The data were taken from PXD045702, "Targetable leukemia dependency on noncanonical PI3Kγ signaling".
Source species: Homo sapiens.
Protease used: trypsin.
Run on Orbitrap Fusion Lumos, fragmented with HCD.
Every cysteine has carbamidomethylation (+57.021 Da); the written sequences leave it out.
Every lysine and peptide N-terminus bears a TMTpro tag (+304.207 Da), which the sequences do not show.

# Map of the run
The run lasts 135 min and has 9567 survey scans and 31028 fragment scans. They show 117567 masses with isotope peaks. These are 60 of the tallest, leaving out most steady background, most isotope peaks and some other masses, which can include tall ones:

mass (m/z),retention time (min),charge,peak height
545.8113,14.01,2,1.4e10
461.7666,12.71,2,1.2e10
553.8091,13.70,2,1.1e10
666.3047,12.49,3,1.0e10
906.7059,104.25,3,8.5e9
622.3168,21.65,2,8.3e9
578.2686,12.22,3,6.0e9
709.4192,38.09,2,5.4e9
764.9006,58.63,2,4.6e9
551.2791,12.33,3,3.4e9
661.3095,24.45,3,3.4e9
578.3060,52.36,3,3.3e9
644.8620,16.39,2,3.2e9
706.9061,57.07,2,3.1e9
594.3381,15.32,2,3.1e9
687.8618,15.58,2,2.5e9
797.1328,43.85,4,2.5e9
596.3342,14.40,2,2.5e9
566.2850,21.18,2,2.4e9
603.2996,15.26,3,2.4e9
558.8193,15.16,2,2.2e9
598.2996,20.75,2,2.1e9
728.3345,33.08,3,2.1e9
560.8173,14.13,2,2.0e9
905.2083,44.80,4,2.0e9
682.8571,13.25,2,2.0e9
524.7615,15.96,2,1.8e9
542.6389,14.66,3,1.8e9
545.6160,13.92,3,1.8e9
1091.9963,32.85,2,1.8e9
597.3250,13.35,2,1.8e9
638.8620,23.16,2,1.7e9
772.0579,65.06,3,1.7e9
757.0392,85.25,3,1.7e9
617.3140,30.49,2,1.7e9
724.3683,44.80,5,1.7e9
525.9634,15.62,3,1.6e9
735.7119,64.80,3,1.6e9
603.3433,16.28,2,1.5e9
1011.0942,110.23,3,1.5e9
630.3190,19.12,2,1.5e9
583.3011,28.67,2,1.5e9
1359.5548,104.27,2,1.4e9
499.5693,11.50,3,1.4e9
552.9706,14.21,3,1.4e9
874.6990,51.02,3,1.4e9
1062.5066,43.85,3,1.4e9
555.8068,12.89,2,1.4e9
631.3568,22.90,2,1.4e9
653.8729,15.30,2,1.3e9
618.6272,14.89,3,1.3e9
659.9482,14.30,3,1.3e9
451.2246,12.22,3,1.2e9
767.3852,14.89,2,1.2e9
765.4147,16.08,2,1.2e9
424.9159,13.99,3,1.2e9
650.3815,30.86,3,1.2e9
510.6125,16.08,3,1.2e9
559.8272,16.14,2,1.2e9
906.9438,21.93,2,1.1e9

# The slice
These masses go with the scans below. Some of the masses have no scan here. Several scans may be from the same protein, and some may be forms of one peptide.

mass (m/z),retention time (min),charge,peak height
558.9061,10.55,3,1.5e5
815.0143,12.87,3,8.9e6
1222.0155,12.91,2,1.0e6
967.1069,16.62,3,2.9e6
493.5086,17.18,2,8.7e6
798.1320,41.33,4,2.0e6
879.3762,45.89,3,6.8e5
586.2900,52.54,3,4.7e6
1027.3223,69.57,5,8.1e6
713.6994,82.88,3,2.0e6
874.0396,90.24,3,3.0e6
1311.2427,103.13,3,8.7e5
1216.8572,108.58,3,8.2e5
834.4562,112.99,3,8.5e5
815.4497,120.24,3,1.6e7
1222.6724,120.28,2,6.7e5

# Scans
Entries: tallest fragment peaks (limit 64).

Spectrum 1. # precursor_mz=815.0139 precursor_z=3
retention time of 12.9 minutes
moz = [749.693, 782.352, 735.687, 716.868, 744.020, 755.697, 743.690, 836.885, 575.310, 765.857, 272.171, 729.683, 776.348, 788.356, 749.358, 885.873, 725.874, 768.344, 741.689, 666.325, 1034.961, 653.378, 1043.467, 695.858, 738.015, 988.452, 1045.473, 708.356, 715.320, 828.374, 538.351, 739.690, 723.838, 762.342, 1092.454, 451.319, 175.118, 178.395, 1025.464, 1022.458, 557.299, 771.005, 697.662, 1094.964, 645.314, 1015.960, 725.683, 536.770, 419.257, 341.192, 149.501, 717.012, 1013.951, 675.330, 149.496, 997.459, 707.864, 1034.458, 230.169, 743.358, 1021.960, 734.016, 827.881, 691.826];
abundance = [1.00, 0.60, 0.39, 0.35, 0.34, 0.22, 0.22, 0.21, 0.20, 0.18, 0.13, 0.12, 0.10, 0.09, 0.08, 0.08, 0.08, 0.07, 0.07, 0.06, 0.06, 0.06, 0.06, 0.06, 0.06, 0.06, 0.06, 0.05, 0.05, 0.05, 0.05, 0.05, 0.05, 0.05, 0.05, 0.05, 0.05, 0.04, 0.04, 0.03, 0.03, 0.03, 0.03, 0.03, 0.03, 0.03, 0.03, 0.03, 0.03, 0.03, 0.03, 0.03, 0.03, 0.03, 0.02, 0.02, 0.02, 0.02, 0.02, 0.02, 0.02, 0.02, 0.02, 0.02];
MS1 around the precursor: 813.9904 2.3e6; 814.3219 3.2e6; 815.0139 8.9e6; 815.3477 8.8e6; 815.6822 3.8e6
Peak identities:
mz,ion
175.12,y1
272.17,y2
885.87,y13++
419.26,b1
341.19,y3-H3PO4
666.33,y10-H3PO4++
723.84,y11-H3PO4++
788.36,y12-H3PO4++
836.89,y13-H3PO4++
575.31,b3-H3PO4
536.77,b7-H3PO4++
782.35,precursor-H3PO4+++
What it could be: {"NSS(+79.97)PEDRYEEQERS(+79.97)PR": "90%", "NS(+79.97)SPEDRYEEQERS(+79.97)PR": "5%"}
The site of the modification is ambiguous.

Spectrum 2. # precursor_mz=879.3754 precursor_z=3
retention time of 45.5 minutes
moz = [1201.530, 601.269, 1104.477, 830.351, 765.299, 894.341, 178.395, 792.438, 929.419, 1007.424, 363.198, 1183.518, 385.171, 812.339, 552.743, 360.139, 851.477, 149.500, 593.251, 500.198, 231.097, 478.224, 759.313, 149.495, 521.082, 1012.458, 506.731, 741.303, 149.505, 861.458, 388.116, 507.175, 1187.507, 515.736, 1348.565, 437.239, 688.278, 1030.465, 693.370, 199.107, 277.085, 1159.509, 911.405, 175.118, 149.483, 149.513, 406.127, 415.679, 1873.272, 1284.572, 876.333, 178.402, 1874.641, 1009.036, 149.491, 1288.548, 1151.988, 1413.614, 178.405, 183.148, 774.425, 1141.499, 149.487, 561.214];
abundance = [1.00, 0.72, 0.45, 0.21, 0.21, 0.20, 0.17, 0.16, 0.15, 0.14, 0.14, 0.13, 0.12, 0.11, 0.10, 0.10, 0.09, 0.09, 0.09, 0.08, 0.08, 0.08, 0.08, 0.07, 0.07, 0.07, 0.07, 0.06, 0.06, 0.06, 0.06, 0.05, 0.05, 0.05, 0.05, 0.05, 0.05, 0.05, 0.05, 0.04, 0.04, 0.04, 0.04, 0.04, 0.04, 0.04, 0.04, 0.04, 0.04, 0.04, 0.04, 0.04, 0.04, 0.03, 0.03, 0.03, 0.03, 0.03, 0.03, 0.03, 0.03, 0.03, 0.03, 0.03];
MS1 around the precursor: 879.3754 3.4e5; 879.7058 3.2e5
Peak identities:
mz,ion
175.12,y1
363.20,y3
478.22,y4
593.25,y5
765.30,y7
894.34,y8
1007.42,y9
1104.48,y10
552.74,y10++
1201.53,y11
601.27,y11++
1348.57,y12
929.42,b6
1159.51,b8
1288.55,b9
876.33,y8-H2O
1183.52,y11-H2O
1284.57,y12-CH4SO
1413.61,y13-CH4SO
1012.46,b7-H2O
1141.50,b8-H2O
231.10,int(TE)
277.09,int(EM(+15.99))
360.14,int(TEE)
388.12,int(EEM(+15.99)-H2O)
406.13,int(EEM(+15.99))
437.24,int(PPLE)
507.18,int(TEEM(+15.99))
What it could be: {"DT(+79.97)SAAVTEEM(+15.99)PPLEGDDDTSR": "60%", "DTS(+79.97)AAVTEEM(+15.99)PPLEGDDDTSR": "40%"}
The site of the modification is ambiguous.

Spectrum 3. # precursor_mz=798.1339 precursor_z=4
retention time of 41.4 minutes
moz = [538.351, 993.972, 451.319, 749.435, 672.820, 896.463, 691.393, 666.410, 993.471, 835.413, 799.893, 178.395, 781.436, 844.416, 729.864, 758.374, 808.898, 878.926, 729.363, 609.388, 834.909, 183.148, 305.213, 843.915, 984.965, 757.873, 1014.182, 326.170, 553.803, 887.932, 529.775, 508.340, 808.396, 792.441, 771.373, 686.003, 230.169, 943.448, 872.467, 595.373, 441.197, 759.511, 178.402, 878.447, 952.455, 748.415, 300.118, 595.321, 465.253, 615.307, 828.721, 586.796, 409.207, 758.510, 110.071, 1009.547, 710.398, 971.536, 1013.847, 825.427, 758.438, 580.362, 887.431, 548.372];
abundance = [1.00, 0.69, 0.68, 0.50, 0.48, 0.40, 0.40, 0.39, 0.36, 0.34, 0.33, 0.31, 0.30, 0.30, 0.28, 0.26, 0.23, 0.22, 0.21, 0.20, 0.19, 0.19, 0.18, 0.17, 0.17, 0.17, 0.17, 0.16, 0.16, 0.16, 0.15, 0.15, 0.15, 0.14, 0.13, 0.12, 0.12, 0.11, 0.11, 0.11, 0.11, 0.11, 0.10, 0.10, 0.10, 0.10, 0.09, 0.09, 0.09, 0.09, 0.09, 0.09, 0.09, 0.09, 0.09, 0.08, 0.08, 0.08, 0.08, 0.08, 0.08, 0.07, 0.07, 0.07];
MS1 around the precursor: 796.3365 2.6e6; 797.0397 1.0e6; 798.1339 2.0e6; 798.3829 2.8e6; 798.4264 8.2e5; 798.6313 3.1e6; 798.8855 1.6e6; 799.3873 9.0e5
Peak identities:
mz,ion
451.32,y1
538.35,y2
609.39,y3
666.41,y4
781.44,y5
896.46,y6
1009.55,y7
553.80,y8++
691.39,b4
792.44,b5
465.25,b6++
529.78,b7++
586.80,b8++
615.31,b9++
672.82,b10++
729.36,b11++
757.87,b12++
808.40,b13++
843.92,b14++
887.43,b15++
878.45,y6-H2O
595.32,y9-H3PO4++
834.91,b14-H2O++
993.47,b17-H3PO4++
548.37,a3
326.17,int(PLD)
441.20,int(PLDD)
110.07,immonium H
305.21,cleaved tag
729.86,b11++ isotope
758.37,b12++ isotope
808.90,b13++ isotope
835.41,b14-H2O++ isotope
844.42,b14++ isotope
887.93,b15++ isotope
993.97,b17-H3PO4++ isotope
What it could be: {"AVTDTHENGDLGTASET(+79.97)PLDDGASK": "98%"}

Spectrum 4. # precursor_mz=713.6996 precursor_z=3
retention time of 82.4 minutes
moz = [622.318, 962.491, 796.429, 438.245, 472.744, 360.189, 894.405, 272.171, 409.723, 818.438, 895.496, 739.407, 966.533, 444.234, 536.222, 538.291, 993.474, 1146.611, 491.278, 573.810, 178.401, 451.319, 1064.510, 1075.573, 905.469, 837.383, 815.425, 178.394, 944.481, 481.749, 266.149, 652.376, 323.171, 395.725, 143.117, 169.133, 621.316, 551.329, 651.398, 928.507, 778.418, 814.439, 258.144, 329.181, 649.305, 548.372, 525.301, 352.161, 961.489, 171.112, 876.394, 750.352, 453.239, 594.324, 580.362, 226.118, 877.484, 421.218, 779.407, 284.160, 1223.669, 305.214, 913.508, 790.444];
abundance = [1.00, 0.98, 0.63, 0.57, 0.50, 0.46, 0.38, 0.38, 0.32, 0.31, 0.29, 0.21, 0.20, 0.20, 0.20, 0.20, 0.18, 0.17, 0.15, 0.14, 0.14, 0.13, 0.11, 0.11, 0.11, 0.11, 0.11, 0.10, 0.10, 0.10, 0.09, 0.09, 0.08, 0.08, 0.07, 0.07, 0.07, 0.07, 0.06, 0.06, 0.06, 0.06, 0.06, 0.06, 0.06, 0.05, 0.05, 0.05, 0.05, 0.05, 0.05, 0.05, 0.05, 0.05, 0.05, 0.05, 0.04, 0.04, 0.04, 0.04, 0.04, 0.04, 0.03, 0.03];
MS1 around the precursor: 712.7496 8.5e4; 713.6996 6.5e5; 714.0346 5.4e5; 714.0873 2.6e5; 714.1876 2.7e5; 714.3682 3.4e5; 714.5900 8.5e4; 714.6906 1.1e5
Peak identities:
mz,ion
272.17,y2
536.22,y4
649.31,y5
750.35,y6
837.38,y7
894.41,y8
993.47,y9
1064.51,y10
491.28,b2
622.32,b3
818.44,b5
905.47,b6
962.49,b7
1075.57,b8
1146.61,b9
438.25,y4-H3PO4
551.33,y5-H3PO4
652.38,y6-H3PO4
739.41,y7-H3PO4
796.43,y8-H3PO4
876.39,y8-H2O
895.50,y9-H3PO4
966.53,y10-H3PO4
1223.67,y13-H3PO4
944.48,b7-H2O
594.32,a3
790.44,a5
143.12,int(GL-CO)
171.11,int(GL)
258.14,int(SGL)
266.15,int(PVS-H2O)
284.16,int(PVS)
329.18,int(SGLA)
525.30,int(PVSGLA)
305.21,cleaved tag
What it could be: {"GEMPVSGLAVGSTLPS(+79.97)PR": "99%"}

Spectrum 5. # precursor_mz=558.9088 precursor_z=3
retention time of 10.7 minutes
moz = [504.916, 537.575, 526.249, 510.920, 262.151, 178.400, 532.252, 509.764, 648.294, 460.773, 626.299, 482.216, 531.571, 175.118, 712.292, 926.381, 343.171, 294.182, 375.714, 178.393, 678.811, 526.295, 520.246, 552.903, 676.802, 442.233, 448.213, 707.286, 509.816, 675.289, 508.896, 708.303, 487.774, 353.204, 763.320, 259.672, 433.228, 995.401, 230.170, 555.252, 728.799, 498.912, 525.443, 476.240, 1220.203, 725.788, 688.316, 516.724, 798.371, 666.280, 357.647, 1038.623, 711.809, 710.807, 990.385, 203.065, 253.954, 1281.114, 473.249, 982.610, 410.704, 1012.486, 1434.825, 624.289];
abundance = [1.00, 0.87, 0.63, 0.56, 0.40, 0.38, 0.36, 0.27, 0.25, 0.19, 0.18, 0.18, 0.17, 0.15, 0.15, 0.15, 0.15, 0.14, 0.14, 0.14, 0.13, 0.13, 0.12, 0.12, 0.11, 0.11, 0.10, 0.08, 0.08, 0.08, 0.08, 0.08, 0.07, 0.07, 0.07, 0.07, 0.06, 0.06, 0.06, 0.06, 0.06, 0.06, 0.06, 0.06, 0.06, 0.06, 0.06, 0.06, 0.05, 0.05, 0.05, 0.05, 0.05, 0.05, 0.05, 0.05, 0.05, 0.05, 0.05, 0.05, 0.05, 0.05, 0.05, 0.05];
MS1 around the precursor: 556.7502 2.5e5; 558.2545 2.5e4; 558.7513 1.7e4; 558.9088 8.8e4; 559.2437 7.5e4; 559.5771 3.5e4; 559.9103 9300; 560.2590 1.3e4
Peak identities:
mz,ion
175.12,y1
262.15,y2
712.29,y6
990.39,y8
259.67,b2++
343.17,b3++
482.22,b5++
707.29,b9++
648.29,y6-CH4SO
763.32,y7-CH4SO
926.38,y8-CH4SO
294.18,b3-H3PO4++
375.71,b4-H3PO4++
433.23,b5-H3PO4++
516.72,b6-H2O++
526.25,precursor-H3PO4+++
537.58,precursor-CH4SO+++
552.90,precursor-H2O+++
What it could be: {"GRS(+79.97)YDSSM(+15.99)ESR": "99%"}

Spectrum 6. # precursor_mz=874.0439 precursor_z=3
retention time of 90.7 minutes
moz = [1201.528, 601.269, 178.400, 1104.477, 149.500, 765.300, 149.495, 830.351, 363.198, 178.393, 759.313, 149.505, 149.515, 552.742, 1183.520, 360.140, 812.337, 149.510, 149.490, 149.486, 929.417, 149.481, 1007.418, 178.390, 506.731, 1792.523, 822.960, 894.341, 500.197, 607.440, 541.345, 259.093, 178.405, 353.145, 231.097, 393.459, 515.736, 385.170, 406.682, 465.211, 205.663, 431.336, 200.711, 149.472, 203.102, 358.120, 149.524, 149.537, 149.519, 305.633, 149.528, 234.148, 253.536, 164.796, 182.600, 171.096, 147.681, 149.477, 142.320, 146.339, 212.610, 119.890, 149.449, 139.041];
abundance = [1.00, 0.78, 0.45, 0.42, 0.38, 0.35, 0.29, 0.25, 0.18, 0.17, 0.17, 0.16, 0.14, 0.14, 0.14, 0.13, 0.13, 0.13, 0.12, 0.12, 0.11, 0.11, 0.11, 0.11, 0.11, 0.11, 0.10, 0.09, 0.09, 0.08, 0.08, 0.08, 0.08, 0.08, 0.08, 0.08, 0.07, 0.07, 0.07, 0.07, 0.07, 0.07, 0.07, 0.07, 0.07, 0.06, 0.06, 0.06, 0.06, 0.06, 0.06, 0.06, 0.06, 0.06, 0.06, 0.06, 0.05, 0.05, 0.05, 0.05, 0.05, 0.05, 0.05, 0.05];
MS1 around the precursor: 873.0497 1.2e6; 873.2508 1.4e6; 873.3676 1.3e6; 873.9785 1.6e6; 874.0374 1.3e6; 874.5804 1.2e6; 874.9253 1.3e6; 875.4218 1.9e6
Peak identities:
mz,ion
363.20,y3
765.30,y7
894.34,y8
1007.42,y9
1104.48,y10
552.74,y10++
1201.53,y11
601.27,y11++
830.35,b5
1183.52,y11-H2O
203.10,int(TE-CO)
231.10,int(TE)
259.09,int(EE)
360.14,int(TEE)
What it could be: {"DTS(+79.97)AAVTEEMPPLEGDDDTSR": "55%", "DT(+79.97)SAAVTEEMPPLEGDDDTSR": "35%"}
The site of the modification is ambiguous.

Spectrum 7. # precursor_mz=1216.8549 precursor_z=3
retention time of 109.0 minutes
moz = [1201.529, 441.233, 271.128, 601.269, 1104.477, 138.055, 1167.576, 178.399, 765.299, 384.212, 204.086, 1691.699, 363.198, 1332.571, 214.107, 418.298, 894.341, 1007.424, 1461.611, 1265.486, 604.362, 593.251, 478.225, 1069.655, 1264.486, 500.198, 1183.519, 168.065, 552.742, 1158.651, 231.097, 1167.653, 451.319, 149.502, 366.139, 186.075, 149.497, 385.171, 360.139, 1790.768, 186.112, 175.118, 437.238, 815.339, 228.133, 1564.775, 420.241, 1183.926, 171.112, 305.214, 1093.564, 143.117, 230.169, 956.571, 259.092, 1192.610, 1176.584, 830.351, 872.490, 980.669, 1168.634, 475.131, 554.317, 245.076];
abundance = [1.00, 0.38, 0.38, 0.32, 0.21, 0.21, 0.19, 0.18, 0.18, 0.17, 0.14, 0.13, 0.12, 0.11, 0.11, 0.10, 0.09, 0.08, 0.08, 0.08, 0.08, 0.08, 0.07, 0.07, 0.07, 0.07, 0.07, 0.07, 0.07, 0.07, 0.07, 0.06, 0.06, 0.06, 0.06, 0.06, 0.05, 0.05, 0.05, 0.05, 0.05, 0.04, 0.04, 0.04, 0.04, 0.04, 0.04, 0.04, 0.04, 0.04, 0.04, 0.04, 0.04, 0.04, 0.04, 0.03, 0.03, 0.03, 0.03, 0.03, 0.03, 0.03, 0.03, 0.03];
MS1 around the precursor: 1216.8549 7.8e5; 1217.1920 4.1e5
Peak identities:
mz,ion
175.12,y1
363.20,y3
478.23,y4
593.25,y5
765.30,y7
894.34,y8
1007.42,y9
1104.48,y10
552.74,y10++
1201.53,y11
601.27,y11++
1332.57,y12
1461.61,y13
1691.70,y15
1790.77,y16
1183.52,y11-H2O
143.12,int(AV-CO)
171.11,int(AV)
231.10,int(TE)
245.08,int(DE)
259.09,int(EE)
360.14,int(TEE)
437.24,int(PPLE)
475.13,int(DEDD)
305.21,cleaved tag
What it could be: {"GIDEDDPT(+79.97)ADDTSAAVTEEMPPLEGDDDTSR": "50%", "GIDEDDPTADDTS(+79.97)AAVTEEMPPLEGDDDTSR": "25%", "GIDEDDPTADDT(+79.97)SAAVTEEMPPLEGDDDTSR": "15%"}
The site of the modification is ambiguous.

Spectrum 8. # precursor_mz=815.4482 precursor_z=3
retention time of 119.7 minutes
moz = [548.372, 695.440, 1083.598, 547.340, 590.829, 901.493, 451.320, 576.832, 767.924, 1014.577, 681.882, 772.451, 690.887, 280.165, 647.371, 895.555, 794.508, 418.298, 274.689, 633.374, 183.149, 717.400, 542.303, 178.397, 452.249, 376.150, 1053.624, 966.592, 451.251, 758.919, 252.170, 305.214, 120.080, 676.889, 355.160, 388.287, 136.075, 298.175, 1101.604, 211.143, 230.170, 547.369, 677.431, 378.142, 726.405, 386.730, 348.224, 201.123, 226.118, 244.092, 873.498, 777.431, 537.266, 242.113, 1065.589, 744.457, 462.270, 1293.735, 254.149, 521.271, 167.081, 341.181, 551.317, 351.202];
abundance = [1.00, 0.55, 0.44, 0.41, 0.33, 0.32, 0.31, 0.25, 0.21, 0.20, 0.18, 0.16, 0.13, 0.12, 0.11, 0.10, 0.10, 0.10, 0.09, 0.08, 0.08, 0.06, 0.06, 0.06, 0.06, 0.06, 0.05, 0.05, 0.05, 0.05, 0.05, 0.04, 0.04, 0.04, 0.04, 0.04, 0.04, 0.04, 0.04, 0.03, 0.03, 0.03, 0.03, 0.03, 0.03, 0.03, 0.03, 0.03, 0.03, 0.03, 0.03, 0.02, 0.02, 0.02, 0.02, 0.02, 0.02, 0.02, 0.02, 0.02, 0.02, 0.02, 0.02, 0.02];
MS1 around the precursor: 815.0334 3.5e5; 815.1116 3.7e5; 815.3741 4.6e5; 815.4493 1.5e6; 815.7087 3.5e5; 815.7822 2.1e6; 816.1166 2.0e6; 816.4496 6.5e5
Peak identities:
mz,ion
451.32,y1
548.37,y2
274.69,y2++
695.44,y3
348.22,y3++
794.51,y4
895.56,y5
966.59,y6
1053.62,y7
418.30,b1
547.34,b2
772.45,b4
901.49,b5
1014.58,b6
677.43,y3-H2O
1083.60,b7-H3PO4
1293.74,b9-H3PO4
744.46,a4
873.50,a5
183.15,int(PL-CO)
201.12,int(LS)
211.14,int(PL)
226.12,int(PQ)
280.17,int(PLS-H2O)
298.18,int(PLS)
355.16,int(EPQ)
378.14,int(LS(+79.97)P)
120.08,immonium F
305.21,cleaved tag
What it could be: {"LEPQELS(+79.97)PLSATVFPK": "99%"}

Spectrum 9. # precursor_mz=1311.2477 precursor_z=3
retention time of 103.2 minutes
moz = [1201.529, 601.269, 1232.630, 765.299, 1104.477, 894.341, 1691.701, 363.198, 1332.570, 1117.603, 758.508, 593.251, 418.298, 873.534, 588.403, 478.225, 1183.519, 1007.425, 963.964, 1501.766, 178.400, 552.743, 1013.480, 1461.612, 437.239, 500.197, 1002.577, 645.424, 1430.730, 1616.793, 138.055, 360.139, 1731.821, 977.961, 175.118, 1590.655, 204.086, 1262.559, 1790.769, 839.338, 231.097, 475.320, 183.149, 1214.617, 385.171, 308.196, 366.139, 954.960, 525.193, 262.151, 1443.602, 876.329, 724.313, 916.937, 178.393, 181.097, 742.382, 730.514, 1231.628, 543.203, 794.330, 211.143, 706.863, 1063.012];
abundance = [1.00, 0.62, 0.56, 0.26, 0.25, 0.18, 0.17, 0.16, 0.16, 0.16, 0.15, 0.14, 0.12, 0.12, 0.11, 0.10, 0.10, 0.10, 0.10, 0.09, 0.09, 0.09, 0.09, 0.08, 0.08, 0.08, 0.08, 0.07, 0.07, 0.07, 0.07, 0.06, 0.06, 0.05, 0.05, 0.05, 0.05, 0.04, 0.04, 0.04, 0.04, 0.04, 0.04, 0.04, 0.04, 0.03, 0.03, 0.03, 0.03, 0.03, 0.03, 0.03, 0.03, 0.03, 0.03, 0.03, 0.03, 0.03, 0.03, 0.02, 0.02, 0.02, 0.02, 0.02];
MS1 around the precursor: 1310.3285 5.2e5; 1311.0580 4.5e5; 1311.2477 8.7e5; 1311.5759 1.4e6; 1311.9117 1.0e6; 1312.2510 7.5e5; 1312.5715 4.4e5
Peak identities:
mz,ion
175.12,y1
262.15,y2
363.20,y3
478.23,y4
593.25,y5
765.30,y7
894.34,y8
1007.43,y9
1104.48,y10
552.74,y10++
1201.53,y11
601.27,y11++
1332.57,y12
1461.61,y13
1590.66,y14
1691.70,y15
1790.77,y16
418.30,b1
475.32,b2
588.40,b3
645.42,b4
758.51,b5
873.53,b6
1002.58,b7
1117.60,b8
1232.63,b9
1430.73,b11
1501.77,b12
1616.79,b13
1731.82,b14
876.33,y8-H2O
1183.52,y11-H2O
1443.60,y13-H2O
1214.62,b9-H2O
730.51,a5
183.15,int(PL-CO)
211.14,int(PL)
231.10,int(TE)
308.20,int(PPL)
360.14,int(TEE)
385.17,int(DPTA)
437.24,int(PPLE)
500.20,int(PTADD)
What it could be: {"LGLGIDEDDPTADDTS(+79.97)AAVTEEMPPLEGDDDTSR": "90%", "LGLGIDEDDPTADDT(+79.97)SAAVTEEMPPLEGDDDTSR": "10%"}
The site of the modification is ambiguous.

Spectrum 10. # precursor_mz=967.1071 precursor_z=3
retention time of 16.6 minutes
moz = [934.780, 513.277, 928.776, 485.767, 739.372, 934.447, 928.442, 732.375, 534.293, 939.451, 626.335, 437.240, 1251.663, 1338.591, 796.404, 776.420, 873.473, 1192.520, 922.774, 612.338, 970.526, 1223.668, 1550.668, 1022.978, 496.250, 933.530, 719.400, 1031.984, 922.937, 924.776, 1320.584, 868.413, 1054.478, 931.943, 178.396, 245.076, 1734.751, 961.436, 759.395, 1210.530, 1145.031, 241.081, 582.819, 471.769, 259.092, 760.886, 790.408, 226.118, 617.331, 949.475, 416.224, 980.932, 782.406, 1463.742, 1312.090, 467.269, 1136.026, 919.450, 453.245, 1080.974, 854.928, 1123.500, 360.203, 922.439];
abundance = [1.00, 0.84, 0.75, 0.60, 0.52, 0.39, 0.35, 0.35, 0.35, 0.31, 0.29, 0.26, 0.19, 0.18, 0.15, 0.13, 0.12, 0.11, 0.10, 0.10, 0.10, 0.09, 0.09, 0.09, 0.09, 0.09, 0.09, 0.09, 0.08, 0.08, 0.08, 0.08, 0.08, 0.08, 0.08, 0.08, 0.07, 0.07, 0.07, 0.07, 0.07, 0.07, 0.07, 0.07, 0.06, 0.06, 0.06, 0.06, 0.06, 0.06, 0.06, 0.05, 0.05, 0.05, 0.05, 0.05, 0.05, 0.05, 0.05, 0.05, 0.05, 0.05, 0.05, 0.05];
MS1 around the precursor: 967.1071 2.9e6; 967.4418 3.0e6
Peak identities:
mz,ion
416.22,y4
513.28,y5
739.37,y7
868.41,y8
939.45,y9
1054.48,y10
719.40,b3
360.20,b3++
776.42,b4
873.47,b5
437.24,b5++
970.53,b6
485.77,b6++
534.29,b7++
582.82,b8++
1251.66,b9
626.34,b9++
1463.74,b11
732.38,b11++
760.89,b12++
796.40,b13++
980.93,b16++
1080.97,b18++
496.25,y5-NH3
1123.50,y11-H3PO4
1210.53,y12-H3PO4
1338.59,y14-H3PO4
1550.67,y16-H3PO4
1734.75,y18-H3PO4
759.40,b4-NH3
617.33,b9-H2O++
931.94,b16-H3PO4++
1031.98,b18-H3PO4++
1145.03,b20-H3PO4++
1223.67,a9
934.45,precursor-H3PO4+++
961.44,precursor-NH3+++
241.08,int(EE-H2O)
259.09,int(EE)
934.78,precursor-H3PO4+++ isotope
What it could be: {"REEGPPPPSPDGASS(+79.97)DAEPEPPSGR": "80%", "REEGPPPPSPDGAS(+79.97)SDAEPEPPSGR": "15%"}
The site of the modification is ambiguous.

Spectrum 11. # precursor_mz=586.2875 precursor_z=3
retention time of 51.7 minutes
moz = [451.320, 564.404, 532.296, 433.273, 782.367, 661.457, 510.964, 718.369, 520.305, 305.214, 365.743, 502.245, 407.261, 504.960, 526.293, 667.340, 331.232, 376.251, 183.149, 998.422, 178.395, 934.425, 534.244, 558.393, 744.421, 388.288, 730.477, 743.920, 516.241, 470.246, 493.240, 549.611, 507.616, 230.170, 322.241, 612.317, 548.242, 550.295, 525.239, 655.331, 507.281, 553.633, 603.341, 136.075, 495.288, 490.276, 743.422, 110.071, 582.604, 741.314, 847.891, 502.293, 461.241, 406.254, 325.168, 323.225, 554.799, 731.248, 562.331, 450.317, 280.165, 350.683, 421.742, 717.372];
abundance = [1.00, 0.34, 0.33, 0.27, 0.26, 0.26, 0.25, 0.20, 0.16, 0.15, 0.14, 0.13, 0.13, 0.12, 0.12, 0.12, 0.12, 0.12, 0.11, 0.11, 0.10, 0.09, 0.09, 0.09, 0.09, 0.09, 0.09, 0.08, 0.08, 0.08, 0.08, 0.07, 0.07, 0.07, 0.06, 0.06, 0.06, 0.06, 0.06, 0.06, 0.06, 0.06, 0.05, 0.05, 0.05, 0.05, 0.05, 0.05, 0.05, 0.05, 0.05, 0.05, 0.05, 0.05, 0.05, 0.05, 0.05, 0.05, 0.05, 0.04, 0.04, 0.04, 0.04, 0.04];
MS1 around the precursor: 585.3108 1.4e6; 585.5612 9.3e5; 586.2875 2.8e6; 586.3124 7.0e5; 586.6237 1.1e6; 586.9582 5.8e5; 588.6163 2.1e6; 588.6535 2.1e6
Peak identities:
mz,ion
451.32,y1
564.40,y2
661.46,y3
331.23,y3++
433.27,b1
520.31,b2
667.34,b3
782.37,b4
730.48,y4-H3PO4
365.74,y4-H3PO4++
502.29,b2-H2O
603.34,b3-CH4SO
718.37,b4-CH4SO
998.42,b6-H3PO4
553.63,precursor-H3PO4+++
305.21,cleaved tag
What it could be: {"QSM(+15.99)DM(+15.99)S(+79.97)PIK": "99%"}

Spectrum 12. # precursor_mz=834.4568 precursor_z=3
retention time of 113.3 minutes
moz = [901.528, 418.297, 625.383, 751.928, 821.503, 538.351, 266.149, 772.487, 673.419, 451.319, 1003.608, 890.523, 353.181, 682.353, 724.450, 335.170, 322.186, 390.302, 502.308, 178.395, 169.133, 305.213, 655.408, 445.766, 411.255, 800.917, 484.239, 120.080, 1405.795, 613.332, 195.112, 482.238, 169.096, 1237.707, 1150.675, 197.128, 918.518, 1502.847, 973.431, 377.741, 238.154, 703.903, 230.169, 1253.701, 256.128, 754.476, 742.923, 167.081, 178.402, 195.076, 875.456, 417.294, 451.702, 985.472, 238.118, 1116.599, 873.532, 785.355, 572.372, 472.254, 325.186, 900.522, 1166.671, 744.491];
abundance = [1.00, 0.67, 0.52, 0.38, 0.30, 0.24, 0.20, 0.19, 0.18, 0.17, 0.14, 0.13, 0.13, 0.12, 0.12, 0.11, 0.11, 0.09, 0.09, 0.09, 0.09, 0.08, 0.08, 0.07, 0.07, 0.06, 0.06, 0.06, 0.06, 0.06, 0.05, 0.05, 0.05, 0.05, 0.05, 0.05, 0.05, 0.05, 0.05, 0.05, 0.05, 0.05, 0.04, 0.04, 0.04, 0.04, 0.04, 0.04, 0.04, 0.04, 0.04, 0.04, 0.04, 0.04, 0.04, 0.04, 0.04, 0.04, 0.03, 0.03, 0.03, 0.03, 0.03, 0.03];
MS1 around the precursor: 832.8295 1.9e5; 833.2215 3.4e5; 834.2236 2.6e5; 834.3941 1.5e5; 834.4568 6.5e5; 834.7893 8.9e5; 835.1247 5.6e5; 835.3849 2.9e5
Peak identities:
mz,ion
451.32,y1
538.35,y2
625.38,y3
724.45,y4
821.50,y5
411.26,y5++
800.92,y12++
418.30,b1
572.37,b3
673.42,b4
772.49,b5
901.53,b6
1166.67,b9
1253.70,b10
890.52,y6-H3PO4
445.77,y6-H3PO4++
1003.61,y7-H3PO4
502.31,y7-H3PO4++
1150.68,y8-H3PO4
1237.71,y9-H3PO4
1405.80,y11-H3PO4
1502.85,y12-H3PO4
751.93,y12-H3PO4++
655.41,b4-H2O
754.48,b5-H2O
390.30,a1
744.49,a5
873.53,a6
169.10,int(PA)
169.13,int(PV-CO)
195.11,int(PP)
197.13,int(PV)
238.12,int(PGT-H2O)
256.13,int(PGT)
266.15,int(PPA)
353.18,int(PPAS)
484.24,int(PGTVE)
613.33,int(PPASFL)
120.08,immonium F
305.21,cleaved tag
What it could be: {"LPGTVEPPASFLS(+79.97)PVSSK": "99%"}

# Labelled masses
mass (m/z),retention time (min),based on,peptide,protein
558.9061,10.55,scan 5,GRS(+79.97)YDSSM(+15.99)ESR,CWC22
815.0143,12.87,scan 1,NSS(+79.97)PEDRYEEQERS(+79.97)PR (site uncertain),CWC22
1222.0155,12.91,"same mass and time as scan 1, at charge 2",NSS(+79.97)PEDRYEEQERS(+79.97)PR (site uncertain),CWC22
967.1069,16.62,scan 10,REEGPPPPSPDGASS(+79.97)DAEPEPPSGR (site uncertain),SMC4
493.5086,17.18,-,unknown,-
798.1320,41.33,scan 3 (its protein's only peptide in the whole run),AVTDTHENGDLGTASET(+79.97)PLDDGASK,GOPC (rests on one peptide)
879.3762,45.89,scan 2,DT(+79.97)SAAVTEEM(+15.99)PPLEGDDDTSR (site uncertain),HSP90AA1 (or a close relative)
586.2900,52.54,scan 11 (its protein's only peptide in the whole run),QSM(+15.99)DM(+15.99)S(+79.97)PIK,DHX8 (rests on one peptide)
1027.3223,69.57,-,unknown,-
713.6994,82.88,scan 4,GEMPVSGLAVGSTLPS(+79.97)PR,GON4L
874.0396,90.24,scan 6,DTS(+79.97)AAVTEEMPPLEGDDDTSR (site uncertain),HSP90AA1 (or a close relative)
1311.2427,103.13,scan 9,LGLGIDEDDPTADDTS(+79.97)AAVTEEMPPLEGDDDTSR (site uncertain),HSP90AA1
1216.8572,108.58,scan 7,GIDEDDPT(+79.97)ADDTSAAVTEEMPPLEGDDDTSR (site uncertain),HSP90AA1
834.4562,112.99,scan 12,LPGTVEPPASFLS(+79.97)PVSSK,GON4L (or a close relative)
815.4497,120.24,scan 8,LEPQELS(+79.97)PLSATVFPK,GON4L (or a close relative)
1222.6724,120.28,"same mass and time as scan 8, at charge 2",LEPQELS(+79.97)PLSATVFPK,GON4L (or a close relative)

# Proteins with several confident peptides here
- Scans 1 and 5: 2 peptides of Pre-mRNA-splicing factor CWC22 homolog (CWC22, Q9HCG8). These scans cover residues 26-41 and 59-69 of its 908 residues.
- Scans 2, 6, 7 and 9: 3 peptides of Heat shock protein HSP 90-alpha (HSP90AA1, P07900). These scans cover residues 694-727 of its 732 residues. 1 of the peptides could also come from a close relative.
- Scans 4, 8 and 12: 3 peptides of Isoform 3 of GON-4-like protein (GON4L, Q3T8J9-3). These scans cover residues 1249-1264, 1942-1959 and 2040-2057 of its 2240 residues. 2 of the peptides could also come from a close relative.